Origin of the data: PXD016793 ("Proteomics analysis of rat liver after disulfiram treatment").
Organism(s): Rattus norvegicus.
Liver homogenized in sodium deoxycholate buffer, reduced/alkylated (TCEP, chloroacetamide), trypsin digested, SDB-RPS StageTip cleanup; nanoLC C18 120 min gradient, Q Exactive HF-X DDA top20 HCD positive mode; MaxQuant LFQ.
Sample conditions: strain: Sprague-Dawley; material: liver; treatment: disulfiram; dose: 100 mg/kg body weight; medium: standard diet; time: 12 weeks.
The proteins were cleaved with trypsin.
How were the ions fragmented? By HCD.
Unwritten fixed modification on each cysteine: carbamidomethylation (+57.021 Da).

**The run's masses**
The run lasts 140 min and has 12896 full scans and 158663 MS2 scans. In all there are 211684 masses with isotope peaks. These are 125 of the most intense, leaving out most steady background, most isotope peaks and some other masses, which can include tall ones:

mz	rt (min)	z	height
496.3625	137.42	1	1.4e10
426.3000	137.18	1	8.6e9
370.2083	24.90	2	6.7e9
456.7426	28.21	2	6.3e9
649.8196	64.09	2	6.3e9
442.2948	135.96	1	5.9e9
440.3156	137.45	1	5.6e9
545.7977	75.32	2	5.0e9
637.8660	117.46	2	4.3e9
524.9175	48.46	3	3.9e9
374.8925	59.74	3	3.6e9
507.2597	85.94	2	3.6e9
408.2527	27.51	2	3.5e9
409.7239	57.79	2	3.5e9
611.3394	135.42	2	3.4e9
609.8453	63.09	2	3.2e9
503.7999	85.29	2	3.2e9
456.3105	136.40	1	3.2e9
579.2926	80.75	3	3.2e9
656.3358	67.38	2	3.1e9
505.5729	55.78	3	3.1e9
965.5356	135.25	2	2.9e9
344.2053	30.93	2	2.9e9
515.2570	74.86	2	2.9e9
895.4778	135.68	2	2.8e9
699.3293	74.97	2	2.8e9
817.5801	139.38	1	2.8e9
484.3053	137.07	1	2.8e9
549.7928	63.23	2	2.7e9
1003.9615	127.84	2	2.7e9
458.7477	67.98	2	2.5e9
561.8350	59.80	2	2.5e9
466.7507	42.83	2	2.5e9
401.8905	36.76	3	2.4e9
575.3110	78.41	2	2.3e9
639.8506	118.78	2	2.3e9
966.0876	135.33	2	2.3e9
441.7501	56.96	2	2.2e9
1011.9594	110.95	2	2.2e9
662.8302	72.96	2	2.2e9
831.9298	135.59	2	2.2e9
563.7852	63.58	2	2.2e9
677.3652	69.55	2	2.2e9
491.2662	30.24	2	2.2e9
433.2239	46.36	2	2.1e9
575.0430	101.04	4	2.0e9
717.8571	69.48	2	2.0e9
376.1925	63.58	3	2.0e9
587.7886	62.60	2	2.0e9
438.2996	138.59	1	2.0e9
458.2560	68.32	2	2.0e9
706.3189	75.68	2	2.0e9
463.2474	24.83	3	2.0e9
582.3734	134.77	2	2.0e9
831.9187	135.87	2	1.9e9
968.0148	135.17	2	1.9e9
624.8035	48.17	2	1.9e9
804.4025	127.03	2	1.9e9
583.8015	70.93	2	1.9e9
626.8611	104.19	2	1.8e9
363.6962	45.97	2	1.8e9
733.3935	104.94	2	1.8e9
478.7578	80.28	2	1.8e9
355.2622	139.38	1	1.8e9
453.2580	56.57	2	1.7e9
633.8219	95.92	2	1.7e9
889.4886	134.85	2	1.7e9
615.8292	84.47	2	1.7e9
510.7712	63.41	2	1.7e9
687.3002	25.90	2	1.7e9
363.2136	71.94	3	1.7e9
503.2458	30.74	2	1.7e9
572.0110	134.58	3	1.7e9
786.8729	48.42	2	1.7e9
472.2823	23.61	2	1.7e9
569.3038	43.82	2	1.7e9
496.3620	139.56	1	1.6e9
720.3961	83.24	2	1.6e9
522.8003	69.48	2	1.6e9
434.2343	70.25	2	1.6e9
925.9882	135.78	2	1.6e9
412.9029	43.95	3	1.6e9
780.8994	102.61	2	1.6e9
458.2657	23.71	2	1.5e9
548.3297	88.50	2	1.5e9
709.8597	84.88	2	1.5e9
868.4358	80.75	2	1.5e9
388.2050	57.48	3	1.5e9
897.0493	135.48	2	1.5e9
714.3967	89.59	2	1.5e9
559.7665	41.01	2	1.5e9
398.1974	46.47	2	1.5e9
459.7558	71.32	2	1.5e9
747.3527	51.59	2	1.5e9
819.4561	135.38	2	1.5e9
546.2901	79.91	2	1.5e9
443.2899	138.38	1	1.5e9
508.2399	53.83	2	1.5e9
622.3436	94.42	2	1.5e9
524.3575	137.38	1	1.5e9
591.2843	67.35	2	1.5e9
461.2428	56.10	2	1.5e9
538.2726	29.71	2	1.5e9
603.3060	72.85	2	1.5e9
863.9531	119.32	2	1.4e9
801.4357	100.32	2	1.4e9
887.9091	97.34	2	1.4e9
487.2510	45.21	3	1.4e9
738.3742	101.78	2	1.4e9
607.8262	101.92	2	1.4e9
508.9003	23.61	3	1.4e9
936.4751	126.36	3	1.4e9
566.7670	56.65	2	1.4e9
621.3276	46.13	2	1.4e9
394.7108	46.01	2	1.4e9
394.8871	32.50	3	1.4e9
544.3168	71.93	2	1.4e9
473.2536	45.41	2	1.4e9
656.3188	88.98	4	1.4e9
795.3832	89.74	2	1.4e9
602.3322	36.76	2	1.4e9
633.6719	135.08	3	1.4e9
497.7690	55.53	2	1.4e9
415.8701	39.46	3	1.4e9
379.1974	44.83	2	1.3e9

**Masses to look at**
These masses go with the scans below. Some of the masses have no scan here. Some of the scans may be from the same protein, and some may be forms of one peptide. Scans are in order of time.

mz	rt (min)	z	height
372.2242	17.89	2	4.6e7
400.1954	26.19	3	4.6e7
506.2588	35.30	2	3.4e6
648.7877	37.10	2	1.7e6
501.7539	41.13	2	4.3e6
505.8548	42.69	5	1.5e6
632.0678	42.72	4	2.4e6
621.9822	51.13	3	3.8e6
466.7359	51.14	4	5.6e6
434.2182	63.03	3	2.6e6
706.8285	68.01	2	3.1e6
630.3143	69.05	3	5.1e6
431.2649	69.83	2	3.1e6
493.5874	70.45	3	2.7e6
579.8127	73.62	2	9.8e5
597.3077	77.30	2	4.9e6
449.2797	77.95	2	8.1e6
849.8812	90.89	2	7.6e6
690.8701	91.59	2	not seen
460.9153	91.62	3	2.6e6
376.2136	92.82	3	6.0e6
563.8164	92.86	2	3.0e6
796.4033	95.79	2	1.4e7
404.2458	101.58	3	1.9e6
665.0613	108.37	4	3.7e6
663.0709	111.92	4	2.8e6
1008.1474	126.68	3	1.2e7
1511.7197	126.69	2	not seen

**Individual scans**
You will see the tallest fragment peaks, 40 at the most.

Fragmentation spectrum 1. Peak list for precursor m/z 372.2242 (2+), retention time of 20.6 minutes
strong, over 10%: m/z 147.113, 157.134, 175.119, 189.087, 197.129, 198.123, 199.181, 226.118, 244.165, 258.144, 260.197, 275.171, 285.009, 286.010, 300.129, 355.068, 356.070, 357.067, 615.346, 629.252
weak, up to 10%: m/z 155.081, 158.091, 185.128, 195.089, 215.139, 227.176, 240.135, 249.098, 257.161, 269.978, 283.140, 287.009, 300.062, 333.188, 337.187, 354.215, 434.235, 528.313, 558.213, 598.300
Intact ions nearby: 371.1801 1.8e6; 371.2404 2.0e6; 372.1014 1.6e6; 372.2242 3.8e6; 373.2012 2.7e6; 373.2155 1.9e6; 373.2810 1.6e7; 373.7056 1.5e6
Peak annotations:
y1+ 147.113
b2+ 258.144
b2-H2O+ 240.135
Candidate sequences:
1. EKKGPGK | 0.60

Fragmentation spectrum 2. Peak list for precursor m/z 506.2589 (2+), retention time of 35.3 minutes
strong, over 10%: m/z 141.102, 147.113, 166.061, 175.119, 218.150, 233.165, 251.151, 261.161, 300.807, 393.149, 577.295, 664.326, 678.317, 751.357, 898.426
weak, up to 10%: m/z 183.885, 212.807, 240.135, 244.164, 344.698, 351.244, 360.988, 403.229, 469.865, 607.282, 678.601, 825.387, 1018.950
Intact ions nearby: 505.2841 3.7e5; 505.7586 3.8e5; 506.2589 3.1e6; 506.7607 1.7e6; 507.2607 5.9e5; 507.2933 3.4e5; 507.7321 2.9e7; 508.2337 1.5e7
Peak annotations:
y1+ 147.113
y2+ 218.150
y4+ 403.229
y6+ 577.295
y7+ 664.326
y8+ 751.357
y9+ 898.426
b2+ 261.161
a2+ 233.165
Candidate sequences:
1. LFSSSSNAAK | 0.99
Source protein: C-Jun-amino-terminal kinase-interacting protein 4 (Spag9, E9PSJ4)

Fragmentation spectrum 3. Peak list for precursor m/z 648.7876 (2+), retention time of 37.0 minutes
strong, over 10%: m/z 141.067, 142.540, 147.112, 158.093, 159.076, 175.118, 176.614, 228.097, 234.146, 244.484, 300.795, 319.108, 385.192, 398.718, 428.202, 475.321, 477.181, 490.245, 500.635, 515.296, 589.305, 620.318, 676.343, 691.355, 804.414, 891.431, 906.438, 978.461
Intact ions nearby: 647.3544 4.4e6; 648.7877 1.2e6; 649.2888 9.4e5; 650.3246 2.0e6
Peak annotations:
y1+ 175.118
y4+ 490.245
y5+ 589.305
y6+ 676.343
y7+ 804.414
y8+ 891.431
y9+ 978.461
b2+ 159.076
b3+ 319.108
y1-NH3+ 158.093
b2-H2O+ 141.067
Candidate sequences:
1. SACSSQSVSPMR | 0.99
Source protein: Growth factor receptor-bound protein 14 (Grb14, O88900)

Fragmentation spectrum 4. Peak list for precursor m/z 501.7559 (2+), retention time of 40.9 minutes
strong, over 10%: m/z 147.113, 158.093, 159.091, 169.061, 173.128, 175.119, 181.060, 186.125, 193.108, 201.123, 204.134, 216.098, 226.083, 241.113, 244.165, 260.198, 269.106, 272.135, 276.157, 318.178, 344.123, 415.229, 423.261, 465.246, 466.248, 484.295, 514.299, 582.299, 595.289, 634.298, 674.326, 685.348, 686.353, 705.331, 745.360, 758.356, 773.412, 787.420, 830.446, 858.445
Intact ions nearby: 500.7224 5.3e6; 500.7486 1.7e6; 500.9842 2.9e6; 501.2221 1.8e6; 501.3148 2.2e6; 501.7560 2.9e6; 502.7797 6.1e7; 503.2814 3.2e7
Peak annotations:
y1+ 147.113
y2+ 244.165
y4+ 415.229
y5+ 514.299
y6+ 674.326
y7+ 787.420
b2+ 216.098
Candidate sequences:
1. SQLCVGNPK | 0.99
Source protein: Chymase (Cma1, P50339)

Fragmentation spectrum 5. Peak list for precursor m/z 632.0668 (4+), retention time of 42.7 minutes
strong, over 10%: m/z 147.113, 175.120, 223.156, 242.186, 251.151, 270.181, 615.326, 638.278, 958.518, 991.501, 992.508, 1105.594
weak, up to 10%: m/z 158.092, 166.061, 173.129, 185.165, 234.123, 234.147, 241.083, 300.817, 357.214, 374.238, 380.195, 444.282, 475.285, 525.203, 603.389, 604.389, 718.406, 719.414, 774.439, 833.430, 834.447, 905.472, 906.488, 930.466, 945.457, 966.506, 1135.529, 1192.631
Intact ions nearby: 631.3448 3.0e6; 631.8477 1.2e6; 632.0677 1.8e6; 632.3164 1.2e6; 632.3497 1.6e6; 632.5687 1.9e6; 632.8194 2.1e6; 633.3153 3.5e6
Peak annotations:
y1+ 147.113
y2+ 234.147
y4+ 444.282
y7+ 774.439
y9+ 958.518
y11+ 1192.631
b2+ 251.151
b3+ 380.195
b5+ 638.278
a2+ 223.156
Candidate sequences:
1. LHEEEPPQNMKPHPSSDKPLSK | 0.90
Source protein: Eukaryotic translation initiation factor 2A (Eif2a, A0A8I6GH40)

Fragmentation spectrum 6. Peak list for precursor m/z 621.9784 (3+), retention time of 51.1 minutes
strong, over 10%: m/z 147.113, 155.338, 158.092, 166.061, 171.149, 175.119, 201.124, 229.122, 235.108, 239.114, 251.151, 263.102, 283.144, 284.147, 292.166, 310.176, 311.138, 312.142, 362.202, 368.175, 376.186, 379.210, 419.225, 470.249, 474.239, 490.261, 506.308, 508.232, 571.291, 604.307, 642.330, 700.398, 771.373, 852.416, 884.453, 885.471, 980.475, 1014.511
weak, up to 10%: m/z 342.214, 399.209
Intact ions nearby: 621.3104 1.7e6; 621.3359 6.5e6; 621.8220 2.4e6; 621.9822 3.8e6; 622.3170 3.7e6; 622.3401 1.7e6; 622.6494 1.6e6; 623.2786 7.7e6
Peak annotations:
y1+ 175.119
y3+ 399.209
y4+ 470.249
y5+ 571.291
y6+ 642.330
y7+ 771.373
y8+ 884.453
b2+ 251.151
b3+ 379.210
b8+ 852.416
b9+ 980.475
y1-NH3+ 158.092
Candidate sequences:
1. LHQLSGSEQLEATAHSR | 0.90
Source protein: C-Jun-amino-terminal kinase-interacting protein 4 (Spag9, E9PSJ4)

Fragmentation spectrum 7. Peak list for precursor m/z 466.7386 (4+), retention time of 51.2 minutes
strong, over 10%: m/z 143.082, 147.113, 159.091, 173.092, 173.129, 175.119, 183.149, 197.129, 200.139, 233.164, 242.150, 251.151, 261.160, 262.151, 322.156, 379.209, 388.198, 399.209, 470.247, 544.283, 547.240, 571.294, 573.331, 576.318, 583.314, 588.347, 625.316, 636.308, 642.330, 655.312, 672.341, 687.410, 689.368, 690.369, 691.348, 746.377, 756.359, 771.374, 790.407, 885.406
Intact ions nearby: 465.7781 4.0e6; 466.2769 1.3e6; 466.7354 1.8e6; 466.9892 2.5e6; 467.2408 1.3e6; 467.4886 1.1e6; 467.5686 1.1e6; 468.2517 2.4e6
The same neutral mass as scan 6, in a different charge state and at about the same time. Shared peaks include scan 6's b2+, b3+, y1+, y3+, y4+, y5+, y6+ and y7+.
Peak annotations:
y1+ 175.119
y2+ 262.151
y3+ 399.209
y4+ 470.247
y5+ 571.294
y6+ 642.330
y7+ 771.374
b2+ 251.151
b3+ 379.209
Candidate sequences:
1. LHQLSGSEQLEATAHSR | 0.99
Source protein: C-Jun-amino-terminal kinase-interacting protein 4 (Spag9, E9PSJ4)

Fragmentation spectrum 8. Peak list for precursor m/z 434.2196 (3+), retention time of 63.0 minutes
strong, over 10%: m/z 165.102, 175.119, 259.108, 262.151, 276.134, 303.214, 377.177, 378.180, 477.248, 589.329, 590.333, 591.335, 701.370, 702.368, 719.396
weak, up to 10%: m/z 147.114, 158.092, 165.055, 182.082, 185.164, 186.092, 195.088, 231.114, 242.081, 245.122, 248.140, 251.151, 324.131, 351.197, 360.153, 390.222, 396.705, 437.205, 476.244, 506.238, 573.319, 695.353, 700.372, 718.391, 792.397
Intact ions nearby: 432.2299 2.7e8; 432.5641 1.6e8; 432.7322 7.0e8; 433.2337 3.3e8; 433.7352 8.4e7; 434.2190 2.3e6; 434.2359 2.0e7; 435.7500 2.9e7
Peak annotations:
y1+ 175.119
y2+ 303.214
y5+ 695.353
y6+ 792.397
y6++ 396.705
b2+ 259.108
y1-NH3+ 158.092
b2-NH3+ 242.081
a2+ 231.114
Candidate sequences:
1. [-17.0265]-QFIHPNYDKR | 0.90
Source protein: Chymase (Cma1, P50339)

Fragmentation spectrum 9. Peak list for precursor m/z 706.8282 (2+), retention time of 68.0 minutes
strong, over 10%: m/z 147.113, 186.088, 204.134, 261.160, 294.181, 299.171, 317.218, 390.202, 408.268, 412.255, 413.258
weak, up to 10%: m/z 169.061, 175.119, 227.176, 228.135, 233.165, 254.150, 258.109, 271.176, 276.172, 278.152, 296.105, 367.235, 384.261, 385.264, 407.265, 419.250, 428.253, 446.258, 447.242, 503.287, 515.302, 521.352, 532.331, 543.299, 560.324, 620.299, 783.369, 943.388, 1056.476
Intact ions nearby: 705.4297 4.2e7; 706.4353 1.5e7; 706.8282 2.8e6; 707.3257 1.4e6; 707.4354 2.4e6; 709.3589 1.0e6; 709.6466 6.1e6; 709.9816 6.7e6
Peak annotations:
y1+ 175.119
y6+ 620.299
y7+ 783.369
y8+ 943.388
y9+ 1056.476
b3+ 258.109
Candidate sequences:
1. GAEVLCYSEAASR | 0.90
Source protein: Metalloreductase STEAP4 (Steap4, Q4V8K1)

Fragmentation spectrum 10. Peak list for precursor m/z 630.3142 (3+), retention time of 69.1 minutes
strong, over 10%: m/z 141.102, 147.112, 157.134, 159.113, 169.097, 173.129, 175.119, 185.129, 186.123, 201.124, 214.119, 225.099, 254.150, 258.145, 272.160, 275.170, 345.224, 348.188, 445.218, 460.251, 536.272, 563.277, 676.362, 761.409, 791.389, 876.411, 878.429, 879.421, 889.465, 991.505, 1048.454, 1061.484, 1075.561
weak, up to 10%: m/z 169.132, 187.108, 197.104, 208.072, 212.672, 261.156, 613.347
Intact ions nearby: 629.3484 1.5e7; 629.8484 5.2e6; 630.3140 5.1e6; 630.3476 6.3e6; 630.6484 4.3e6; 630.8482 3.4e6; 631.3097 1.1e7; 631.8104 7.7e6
Peak annotations:
y1+ 147.112
y4+ 348.188
y6+ 563.277
y7+ 676.362
y8+ 791.389
y9+ 878.429
y10+ 991.505
b2+ 225.099
a2+ 197.104
Candidate sequences:
1. SHTSLKDELSDISQGGSK | 0.90
Source protein: C-Jun-amino-terminal kinase-interacting protein 4 (Spag9, E9PSJ4)

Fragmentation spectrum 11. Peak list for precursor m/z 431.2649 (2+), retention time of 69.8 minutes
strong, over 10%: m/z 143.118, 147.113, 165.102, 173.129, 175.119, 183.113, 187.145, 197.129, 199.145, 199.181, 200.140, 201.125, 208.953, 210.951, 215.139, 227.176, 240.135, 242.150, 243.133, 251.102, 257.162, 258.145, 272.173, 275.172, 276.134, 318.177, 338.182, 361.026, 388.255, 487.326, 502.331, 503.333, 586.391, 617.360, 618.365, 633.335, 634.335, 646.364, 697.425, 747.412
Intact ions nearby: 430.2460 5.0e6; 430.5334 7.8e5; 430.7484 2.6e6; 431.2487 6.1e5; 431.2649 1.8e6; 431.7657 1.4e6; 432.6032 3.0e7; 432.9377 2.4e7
Peak annotations:
y1+ 147.113
y2+ 275.172
y3+ 388.255
y4+ 487.326
y5+ 586.391
b2+ 276.134
y2-H2O+ 257.162
y2-NH3+ 258.145
y6-NH3+ 697.425
Candidate sequences:
1. FQVVIQK | 0.99
Source protein: Trafficking protein particle complex subunit 6A (Trappc6a, A0ABK0LBL2)

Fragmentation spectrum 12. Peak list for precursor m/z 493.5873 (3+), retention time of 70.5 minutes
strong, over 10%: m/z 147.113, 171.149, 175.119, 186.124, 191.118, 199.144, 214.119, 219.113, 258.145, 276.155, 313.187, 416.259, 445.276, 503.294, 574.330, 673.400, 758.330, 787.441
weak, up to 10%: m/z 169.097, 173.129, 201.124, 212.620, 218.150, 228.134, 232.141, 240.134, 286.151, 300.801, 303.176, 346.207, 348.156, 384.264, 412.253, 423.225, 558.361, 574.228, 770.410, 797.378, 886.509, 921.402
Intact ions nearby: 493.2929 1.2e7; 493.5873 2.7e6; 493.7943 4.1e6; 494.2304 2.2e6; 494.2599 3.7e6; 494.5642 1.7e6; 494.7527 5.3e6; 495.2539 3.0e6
Peak annotations:
y1+ 147.113
y2+ 218.150
y3+ 346.207
y4+ 445.276
y5+ 558.361
b2+ 286.151
b6+ 758.330
b7+ 921.402
y2-NH3+ 201.124
Candidate sequences:
1. EREIDDYIVQAK | 0.90
Source protein: Receptor accessory protein 3 (Reep3, A0A8I5ZZG2)
Further peaks fit a co-eluting peptide: VVNVASIAGR (2+), giving y1+ 175.119, b2+ 199.144, y2+ 232.141, y3+ 303.176, b3+ 313.187, b4+ 412.253, y4+ 416.259, y5+ 503.294, y6+ 574.330, y7+ 673.400, y8+ 787.441, y9+ 886.509

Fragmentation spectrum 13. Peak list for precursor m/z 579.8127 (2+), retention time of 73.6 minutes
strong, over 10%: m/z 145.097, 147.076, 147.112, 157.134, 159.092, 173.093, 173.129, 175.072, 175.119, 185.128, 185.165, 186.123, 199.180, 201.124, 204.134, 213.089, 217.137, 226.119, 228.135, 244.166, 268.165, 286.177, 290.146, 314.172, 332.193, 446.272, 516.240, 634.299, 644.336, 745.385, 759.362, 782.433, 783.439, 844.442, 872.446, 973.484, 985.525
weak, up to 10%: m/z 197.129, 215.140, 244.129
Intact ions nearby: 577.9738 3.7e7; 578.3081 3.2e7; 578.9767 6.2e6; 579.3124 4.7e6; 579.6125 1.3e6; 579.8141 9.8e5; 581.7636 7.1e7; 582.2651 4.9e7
Peak annotations:
y1+ 175.119
y4+ 446.272
y7+ 745.385
b2+ 185.128
b3+ 314.172
a2+ 157.134
a3+ 286.177
Candidate sequences:
1. ALEVPSDVTAR as its M+1 isotope | 0.99
Source protein: Growth factor receptor-bound protein 14 (Grb14, O88900)

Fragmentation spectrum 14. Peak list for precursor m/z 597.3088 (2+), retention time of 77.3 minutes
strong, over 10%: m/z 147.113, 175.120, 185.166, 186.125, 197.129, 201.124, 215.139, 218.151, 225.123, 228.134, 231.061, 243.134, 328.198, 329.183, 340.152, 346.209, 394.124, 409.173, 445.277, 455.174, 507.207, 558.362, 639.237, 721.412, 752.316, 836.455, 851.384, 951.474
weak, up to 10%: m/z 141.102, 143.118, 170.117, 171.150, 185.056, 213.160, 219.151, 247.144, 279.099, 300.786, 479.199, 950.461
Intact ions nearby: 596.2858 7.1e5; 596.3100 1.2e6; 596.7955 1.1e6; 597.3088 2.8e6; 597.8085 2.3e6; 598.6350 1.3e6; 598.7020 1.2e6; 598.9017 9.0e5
Compared with scan 12, the neutral mass is about 285.14 Da lighter. The peaks in common include that scan's y1+, y2+, y3+, y4+ and y5+.
Peak annotations:
y1+ 147.113
y2+ 218.151
y3+ 346.209
y4+ 445.277
y5+ 558.362
y7+ 836.455
y8+ 951.474
b2+ 243.134
y2-NH3+ 201.124
y3-H2O+ 328.198
y3-NH3+ 329.183
b2-H2O+ 225.123
b3-H2O+ 340.152
b4-H2O+ 455.174
a2+ 215.139
internal-IV-CO 185.166
internal-IV 213.160
internal-VQ 228.134
internal-DD 231.061
internal-DY 279.099
internal-DDY 394.124
internal-IDDY 507.207
Candidate sequences:
1. EIDDYIVQAK | 0.99
Source protein: Receptor accessory protein 3 (Reep3, A0A8I5ZZG2)

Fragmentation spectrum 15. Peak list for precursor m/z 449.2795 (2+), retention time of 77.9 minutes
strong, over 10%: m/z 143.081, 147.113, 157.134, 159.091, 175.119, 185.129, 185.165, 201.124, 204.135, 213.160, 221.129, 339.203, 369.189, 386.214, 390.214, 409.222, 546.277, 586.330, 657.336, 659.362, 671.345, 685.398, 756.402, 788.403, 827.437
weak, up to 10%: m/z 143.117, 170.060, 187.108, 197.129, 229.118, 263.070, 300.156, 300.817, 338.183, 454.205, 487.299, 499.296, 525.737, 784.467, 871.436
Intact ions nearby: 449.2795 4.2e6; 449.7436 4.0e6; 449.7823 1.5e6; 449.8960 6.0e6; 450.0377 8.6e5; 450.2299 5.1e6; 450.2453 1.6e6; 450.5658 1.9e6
Peak annotations:
y1+ 175.119
y3+ 386.214
y4+ 499.296
y5+ 586.330
y6+ 685.398
y7+ 784.467
b2+ 213.160
y3-NH3+ 369.189
a2+ 185.165
internal-VS 187.108
internal-SI 201.124
Candidate sequences:
1. LVVSIPNR | 0.98
Source protein: Metalloreductase STEAP4 (Steap4, Q4V8K1)
Further peaks fit a co-eluting peptide: LALDM[+15.9949]EIHAYR (3+), giving b2+ 185.129, y2+ 338.183, y3+ 409.222, y4+ 546.277, y5+ 659.362, y6+ 788.403

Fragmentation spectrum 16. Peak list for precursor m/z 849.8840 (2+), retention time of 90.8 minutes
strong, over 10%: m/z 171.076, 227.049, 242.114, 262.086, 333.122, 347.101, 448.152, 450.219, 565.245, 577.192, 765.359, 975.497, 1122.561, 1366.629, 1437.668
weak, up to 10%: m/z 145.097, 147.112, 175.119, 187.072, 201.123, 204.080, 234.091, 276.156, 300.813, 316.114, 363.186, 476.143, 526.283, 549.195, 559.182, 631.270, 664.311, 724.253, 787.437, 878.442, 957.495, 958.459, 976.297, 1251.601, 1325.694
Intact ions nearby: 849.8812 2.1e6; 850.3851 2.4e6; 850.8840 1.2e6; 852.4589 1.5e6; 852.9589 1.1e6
Peak annotations:
y1+ 147.112
y2+ 276.156
y3+ 363.186
y4+ 450.219
y5+ 565.245
y6+ 664.311
y7+ 765.359
y8+ 878.442
y9+ 975.497
y10+ 1122.561
y11+ 1251.601
y12+ 1366.629
y13+ 1437.668
b2+ 262.086
b3+ 333.122
b4+ 448.152
b5+ 577.192
b6+ 724.253
y9-H2O+ 957.495
y9-NH3+ 958.459
b5-H2O+ 559.182
a2+ 234.091
a5+ 549.195
internal-AD 187.072
internal-TV 201.123
internal-ADE 316.114
internal-CAD 347.101
internal-CADE 476.143
internal-PLTVD 526.283
Candidate sequences:
1. TCADEFPLTVDSSEK | 0.99
Source protein: Metalloreductase STEAP4 (Steap4, Q4V8K1)

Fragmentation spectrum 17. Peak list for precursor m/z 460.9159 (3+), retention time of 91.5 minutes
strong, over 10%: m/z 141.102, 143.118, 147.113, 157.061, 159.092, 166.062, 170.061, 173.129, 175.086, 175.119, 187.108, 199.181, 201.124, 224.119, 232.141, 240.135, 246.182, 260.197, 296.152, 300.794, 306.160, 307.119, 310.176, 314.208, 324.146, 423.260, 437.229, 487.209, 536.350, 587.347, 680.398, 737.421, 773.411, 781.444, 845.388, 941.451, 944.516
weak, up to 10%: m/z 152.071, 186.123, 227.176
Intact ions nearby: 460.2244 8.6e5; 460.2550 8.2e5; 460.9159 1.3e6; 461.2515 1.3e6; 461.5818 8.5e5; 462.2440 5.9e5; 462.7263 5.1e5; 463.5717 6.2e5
Peak annotations:
y1+ 147.113
y2+ 310.176
y3+ 423.260
y6+ 680.398
y7+ 781.444
y8+ 944.516
b3+ 437.229
b7+ 845.388
internal-SLL 314.208
internal-WHY 487.209
W immonium 159.092
Candidate sequences:
1. IWHYTGSLLYK | 0.99
Source protein: Eukaryotic translation initiation factor 2A (Eif2a, A0A8I6GH40)

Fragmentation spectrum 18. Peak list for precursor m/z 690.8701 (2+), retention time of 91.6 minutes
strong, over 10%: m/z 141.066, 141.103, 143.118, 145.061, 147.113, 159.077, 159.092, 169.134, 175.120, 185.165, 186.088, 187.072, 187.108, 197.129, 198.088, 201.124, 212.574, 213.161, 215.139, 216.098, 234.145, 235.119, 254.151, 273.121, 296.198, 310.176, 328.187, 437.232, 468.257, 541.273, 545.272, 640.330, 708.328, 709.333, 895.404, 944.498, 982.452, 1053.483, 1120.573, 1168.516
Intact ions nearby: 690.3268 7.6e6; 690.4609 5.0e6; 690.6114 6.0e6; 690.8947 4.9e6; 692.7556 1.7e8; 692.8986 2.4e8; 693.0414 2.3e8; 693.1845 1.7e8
Same neutral mass as scan 17, at another charge and at about the same time. Recurring here: that scan's b3+, y1+, y2+ and y8+.
Peak annotations:
y1+ 147.113
y2+ 310.176
y8+ 944.498
b3+ 437.232
W immonium 159.092
Candidate sequences:
1. IWHYTGSLLYK | 0.90
Source protein: Eukaryotic translation initiation factor 2A (Eif2a, A0A8I6GH40)

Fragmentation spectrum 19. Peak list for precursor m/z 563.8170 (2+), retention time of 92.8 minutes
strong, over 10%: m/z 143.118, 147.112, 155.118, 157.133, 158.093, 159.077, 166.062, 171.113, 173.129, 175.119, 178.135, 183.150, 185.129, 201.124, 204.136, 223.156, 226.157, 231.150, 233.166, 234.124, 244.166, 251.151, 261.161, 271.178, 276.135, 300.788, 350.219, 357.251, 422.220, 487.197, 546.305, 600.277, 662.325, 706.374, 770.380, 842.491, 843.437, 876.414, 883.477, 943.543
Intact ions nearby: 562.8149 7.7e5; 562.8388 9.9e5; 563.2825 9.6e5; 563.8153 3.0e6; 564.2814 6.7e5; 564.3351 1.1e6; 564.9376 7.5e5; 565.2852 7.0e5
Peak annotations:
y1+ 147.112
y2+ 244.166
y3+ 357.251
y6+ 706.374
y7+ 843.437
y7++ 422.220
b2+ 171.113
b7+ 770.380
b8+ 883.477
y2-H2O+ 226.157
a2+ 143.118
internal-HSFD 487.197
Candidate sequences:
1. GLLHSFDLPK | 0.99
Source protein: Eukaryotic translation initiation factor 2A (Eif2a, A0A8I6GH40)

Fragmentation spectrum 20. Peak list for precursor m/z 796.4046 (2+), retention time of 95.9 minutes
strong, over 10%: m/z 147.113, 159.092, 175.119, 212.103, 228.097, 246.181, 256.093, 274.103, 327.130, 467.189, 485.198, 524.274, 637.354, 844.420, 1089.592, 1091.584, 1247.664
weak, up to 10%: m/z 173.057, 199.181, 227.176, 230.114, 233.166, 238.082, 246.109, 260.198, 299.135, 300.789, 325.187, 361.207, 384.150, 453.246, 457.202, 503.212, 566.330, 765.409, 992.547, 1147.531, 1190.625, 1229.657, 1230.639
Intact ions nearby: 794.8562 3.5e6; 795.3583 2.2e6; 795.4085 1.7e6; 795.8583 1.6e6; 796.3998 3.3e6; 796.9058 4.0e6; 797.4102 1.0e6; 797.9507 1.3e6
Peak annotations:
y1+ 147.113
y2+ 246.181
y3+ 361.207
y4+ 524.274
y5+ 637.354
y6+ 765.409
y8+ 992.547
y9+ 1089.592
y11+ 1247.664
b2+ 173.057
b3+ 274.103
b6+ 503.212
y11-H2O+ 1229.657
y11-NH3+ 1230.639
b3-H2O+ 256.093
b4-H2O+ 327.130
b5-H2O+ 384.150
b6-H2O+ 485.198
a3+ 246.109
internal-PN 212.103
internal-GTA 230.114
internal-PNL 325.187
internal-PNLQ 453.246
internal-PNLQL 566.330
Candidate sequences:
1. DGTAGTPNLQLYDVK | 0.99
Source protein: Eukaryotic translation initiation factor 2A (Eif2a, A0A8I6GH40)

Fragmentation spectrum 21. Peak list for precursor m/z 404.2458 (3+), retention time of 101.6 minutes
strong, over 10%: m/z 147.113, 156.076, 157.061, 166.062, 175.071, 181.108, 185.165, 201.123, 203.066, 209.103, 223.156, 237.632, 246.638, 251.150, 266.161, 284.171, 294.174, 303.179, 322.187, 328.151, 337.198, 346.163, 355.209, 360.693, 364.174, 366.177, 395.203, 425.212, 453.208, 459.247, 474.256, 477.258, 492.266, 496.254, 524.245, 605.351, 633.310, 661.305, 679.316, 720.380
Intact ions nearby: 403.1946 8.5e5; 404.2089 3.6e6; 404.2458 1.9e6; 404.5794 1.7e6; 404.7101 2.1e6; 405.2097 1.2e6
Peak annotations: no assignments
Candidate sequences: unidentified

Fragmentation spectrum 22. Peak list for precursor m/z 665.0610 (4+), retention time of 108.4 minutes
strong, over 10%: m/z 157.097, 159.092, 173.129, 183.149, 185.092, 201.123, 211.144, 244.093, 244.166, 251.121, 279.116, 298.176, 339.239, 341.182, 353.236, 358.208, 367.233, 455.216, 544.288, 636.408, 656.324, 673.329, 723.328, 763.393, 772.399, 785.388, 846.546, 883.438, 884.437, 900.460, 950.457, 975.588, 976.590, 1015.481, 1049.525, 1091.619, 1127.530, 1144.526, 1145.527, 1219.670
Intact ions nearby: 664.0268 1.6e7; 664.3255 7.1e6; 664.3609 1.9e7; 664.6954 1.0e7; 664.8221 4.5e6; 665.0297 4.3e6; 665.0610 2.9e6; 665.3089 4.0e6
Peak annotations:
y7+ 785.388
y11++ 656.324
y13++ 763.393
W immonium 159.092
Candidate sequences:
1. NHYVDDNSWTLFEHLSHTGVER as its M+1 isotope | 0.45
Source protein: Growth factor receptor-bound protein 14 (Grb14, O88900), if the peptide is right

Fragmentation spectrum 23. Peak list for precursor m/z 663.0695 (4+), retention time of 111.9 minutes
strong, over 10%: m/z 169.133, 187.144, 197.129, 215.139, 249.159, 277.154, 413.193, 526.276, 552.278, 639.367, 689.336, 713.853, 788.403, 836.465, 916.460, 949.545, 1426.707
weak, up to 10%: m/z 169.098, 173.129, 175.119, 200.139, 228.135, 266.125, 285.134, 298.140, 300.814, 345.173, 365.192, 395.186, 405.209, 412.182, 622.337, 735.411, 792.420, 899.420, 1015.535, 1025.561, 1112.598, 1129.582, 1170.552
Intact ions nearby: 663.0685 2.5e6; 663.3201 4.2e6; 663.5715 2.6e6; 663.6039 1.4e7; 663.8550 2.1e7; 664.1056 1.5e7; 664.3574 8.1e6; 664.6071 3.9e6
Peak annotations:
y10+ 1170.552
b2+ 285.134
b3+ 413.193
b4+ 526.276
b5+ 639.367
b3-H2O+ 395.186
b5-NH3+ 622.337
Candidate sequences:
1. HFQIIPVEDDGEVFHTLDDGHTK | 0.60
Source protein: Growth factor receptor-bound protein 14 (Grb14, O88900), if the peptide is right
Further peaks fit a co-eluting peptide: IYITLTGVHQVPAENVQVHFTER (4+), giving y1+ 175.119, b2+ 277.154, y3+ 405.209, y4+ 552.278, y5+ 689.336, y6+ 788.403, y7+ 916.460, y8+ 1015.535, y12+ 1426.707

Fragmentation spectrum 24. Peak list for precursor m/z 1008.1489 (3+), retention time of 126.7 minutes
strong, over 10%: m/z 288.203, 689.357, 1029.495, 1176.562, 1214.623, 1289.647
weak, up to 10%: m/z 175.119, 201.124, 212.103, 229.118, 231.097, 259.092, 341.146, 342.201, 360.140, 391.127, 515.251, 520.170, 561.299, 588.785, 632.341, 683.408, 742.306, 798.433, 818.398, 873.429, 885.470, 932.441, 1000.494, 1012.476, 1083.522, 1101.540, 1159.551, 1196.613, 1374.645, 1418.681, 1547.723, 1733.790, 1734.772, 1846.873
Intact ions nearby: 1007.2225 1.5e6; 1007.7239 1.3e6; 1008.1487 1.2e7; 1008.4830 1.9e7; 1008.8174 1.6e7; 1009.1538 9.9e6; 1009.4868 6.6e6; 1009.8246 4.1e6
Peak annotations:
y1+ 175.119
y2+ 288.203
y5+ 561.299
y6+ 632.341
y7+ 689.357
y8+ 818.398
y9+ 932.441
y10+ 1029.495
y10++ 515.251
y11+ 1176.562
y11++ 588.785
y12+ 1289.647
y13+ 1418.681
y14+ 1547.723
b2+ 229.118
b3+ 342.201
b6+ 683.408
b7+ 798.433
b8+ 885.470
b9+ 1000.494
b10+ 1101.540
b11+ 1214.623
b12+ 1374.645
b15+ 1733.790
b16+ 1846.873
y10-NH3+ 1012.476
b10-H2O+ 1083.522
b11-H2O+ 1196.613
a2+ 201.124
internal-PN 212.103
internal-TE 231.097
internal-EE 259.092
internal-PNE 341.146
internal-TEE 360.140
internal-CTE 391.127
internal-CTEE 520.170
Candidate sequences:
1. DLLNKVDSDTLCTEEIFPNEGAGTDLR | 0.99
Source protein: NADH-ubiquinone oxidoreductase 75 kDa subunit, mitochondrial (Ndufs1, Q66HF1)

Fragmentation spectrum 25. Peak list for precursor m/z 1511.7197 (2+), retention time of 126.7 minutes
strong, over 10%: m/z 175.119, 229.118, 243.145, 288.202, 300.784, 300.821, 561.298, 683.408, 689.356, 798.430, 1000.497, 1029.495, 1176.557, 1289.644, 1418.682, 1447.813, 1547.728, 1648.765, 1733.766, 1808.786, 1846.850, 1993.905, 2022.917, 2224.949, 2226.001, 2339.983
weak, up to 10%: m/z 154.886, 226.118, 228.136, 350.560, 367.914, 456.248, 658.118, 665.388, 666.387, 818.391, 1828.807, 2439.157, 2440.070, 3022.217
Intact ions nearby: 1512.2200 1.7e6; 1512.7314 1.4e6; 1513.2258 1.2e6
Same neutral mass as scan 24, in a different charge state and at about the same time. Shared peaks include that scan's y5+, y7+, y8+, y10+, y11+, y12+, y13+ and y14+.
Peak annotations:
y1+ 175.119
y2+ 288.202
y5+ 561.298
y7+ 689.356
y8+ 818.391
y10+ 1029.495
y11+ 1176.557
y12+ 1289.644
y13+ 1418.682
y14+ 1547.728
y15+ 1648.765
y16+ 1808.786
y18+ 2022.917
y21+ 2339.983
b2+ 229.118
b4+ 456.248
b6+ 683.408
b7+ 798.430
b9+ 1000.497
b15+ 1733.766
b16+ 1846.850
b17+ 1993.905
b6-H2O+ 665.388
b6-NH3+ 666.387
internal-NK 243.145
Candidate sequences:
1. DLLNKVDSDTLCTEEIFPNEGAGTDLR | 0.99
Source protein: NADH-ubiquinone oxidoreductase 75 kDa subunit, mitochondrial (Ndufs1, Q66HF1)

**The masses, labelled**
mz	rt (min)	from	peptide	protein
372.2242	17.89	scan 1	EKKGPGK (uncertain)	-
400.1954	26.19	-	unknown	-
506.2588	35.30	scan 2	LFSSSSNAAK	Spag9
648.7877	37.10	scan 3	SACSSQSVSPMR	Grb14
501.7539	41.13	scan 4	SQLCVGNPK	Cma1
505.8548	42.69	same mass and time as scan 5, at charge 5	LHEEEPPQNMKPHPSSDKPLSK	Eif2a
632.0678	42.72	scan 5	LHEEEPPQNMKPHPSSDKPLSK	Eif2a
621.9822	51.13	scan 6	LHQLSGSEQLEATAHSR	Spag9
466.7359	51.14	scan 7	LHQLSGSEQLEATAHSR	Spag9
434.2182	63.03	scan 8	[-17.0265]-QFIHPNYDKR	Cma1
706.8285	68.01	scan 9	GAEVLCYSEAASR	Steap4
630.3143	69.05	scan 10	SHTSLKDELSDISQGGSK	Spag9
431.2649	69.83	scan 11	FQVVIQK	Trappc6a
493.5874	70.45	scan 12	EREIDDYIVQAK	Reep3
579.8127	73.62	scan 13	ALEVPSDVTAR as its M+1 isotope	Grb14
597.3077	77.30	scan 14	EIDDYIVQAK	Reep3
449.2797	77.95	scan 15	LVVSIPNR	Steap4
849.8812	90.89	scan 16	TCADEFPLTVDSSEK	Steap4
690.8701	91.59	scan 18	IWHYTGSLLYK	Eif2a
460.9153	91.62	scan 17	IWHYTGSLLYK	Eif2a
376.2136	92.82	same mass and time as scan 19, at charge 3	GLLHSFDLPK	Eif2a
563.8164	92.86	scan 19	GLLHSFDLPK	Eif2a
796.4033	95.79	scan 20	DGTAGTPNLQLYDVK	Eif2a
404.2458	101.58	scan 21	unknown	-
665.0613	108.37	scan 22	NHYVDDNSWTLFEHLSHTGVER as its M+1 isotope (only a guess)	Grb14, if the peptide is right
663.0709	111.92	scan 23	HFQIIPVEDDGEVFHTLDDGHTK (uncertain)	Grb14, if the peptide is right
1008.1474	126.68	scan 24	DLLNKVDSDTLCTEEIFPNEGAGTDLR	Ndufs1
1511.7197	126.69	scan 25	DLLNKVDSDTLCTEEIFPNEGAGTDLR	Ndufs1

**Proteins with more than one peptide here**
- Scans 2, 6, 7 and 10: 3 peptides of C-Jun-amino-terminal kinase-interacting protein 4 (Spag9, E9PSJ4). These scans cover residues 179-195, 242-259 and 549-558 of its 1324 residues.
- Scans 3 and 13: 2 peptides of Growth factor receptor-bound protein 14 (Grb14, O88900). These scans cover residues 119-129 and 356-367 of its 538 residues. Scans 22 and 23 may belong here too.
- Scans 4 and 8: 2 peptides of Chymase (Cma1, P50339). These scans cover residues 96-105 and 185-193 of its 247 residues.
- Scans 5, 17, 18, 19 and 20: 4 peptides of Eukaryotic translation initiation factor 2A (Eif2a, A0A8I6GH40). These scans cover residues 76-85, 109-123, 436-446 and 508-529 of its 628 residues.
- Scans 9, 15 and 16: 3 peptides of Metalloreductase STEAP4 (Steap4, Q4V8K1). These scans cover residues 4-18, 61-73 and 238-245 of its 470 residues.
- Scans 12 and 14: 2 peptides of Receptor accessory protein 3 (Reep3, A0A8I5ZZG2). These scans cover residues 256-267 of its 410 residues.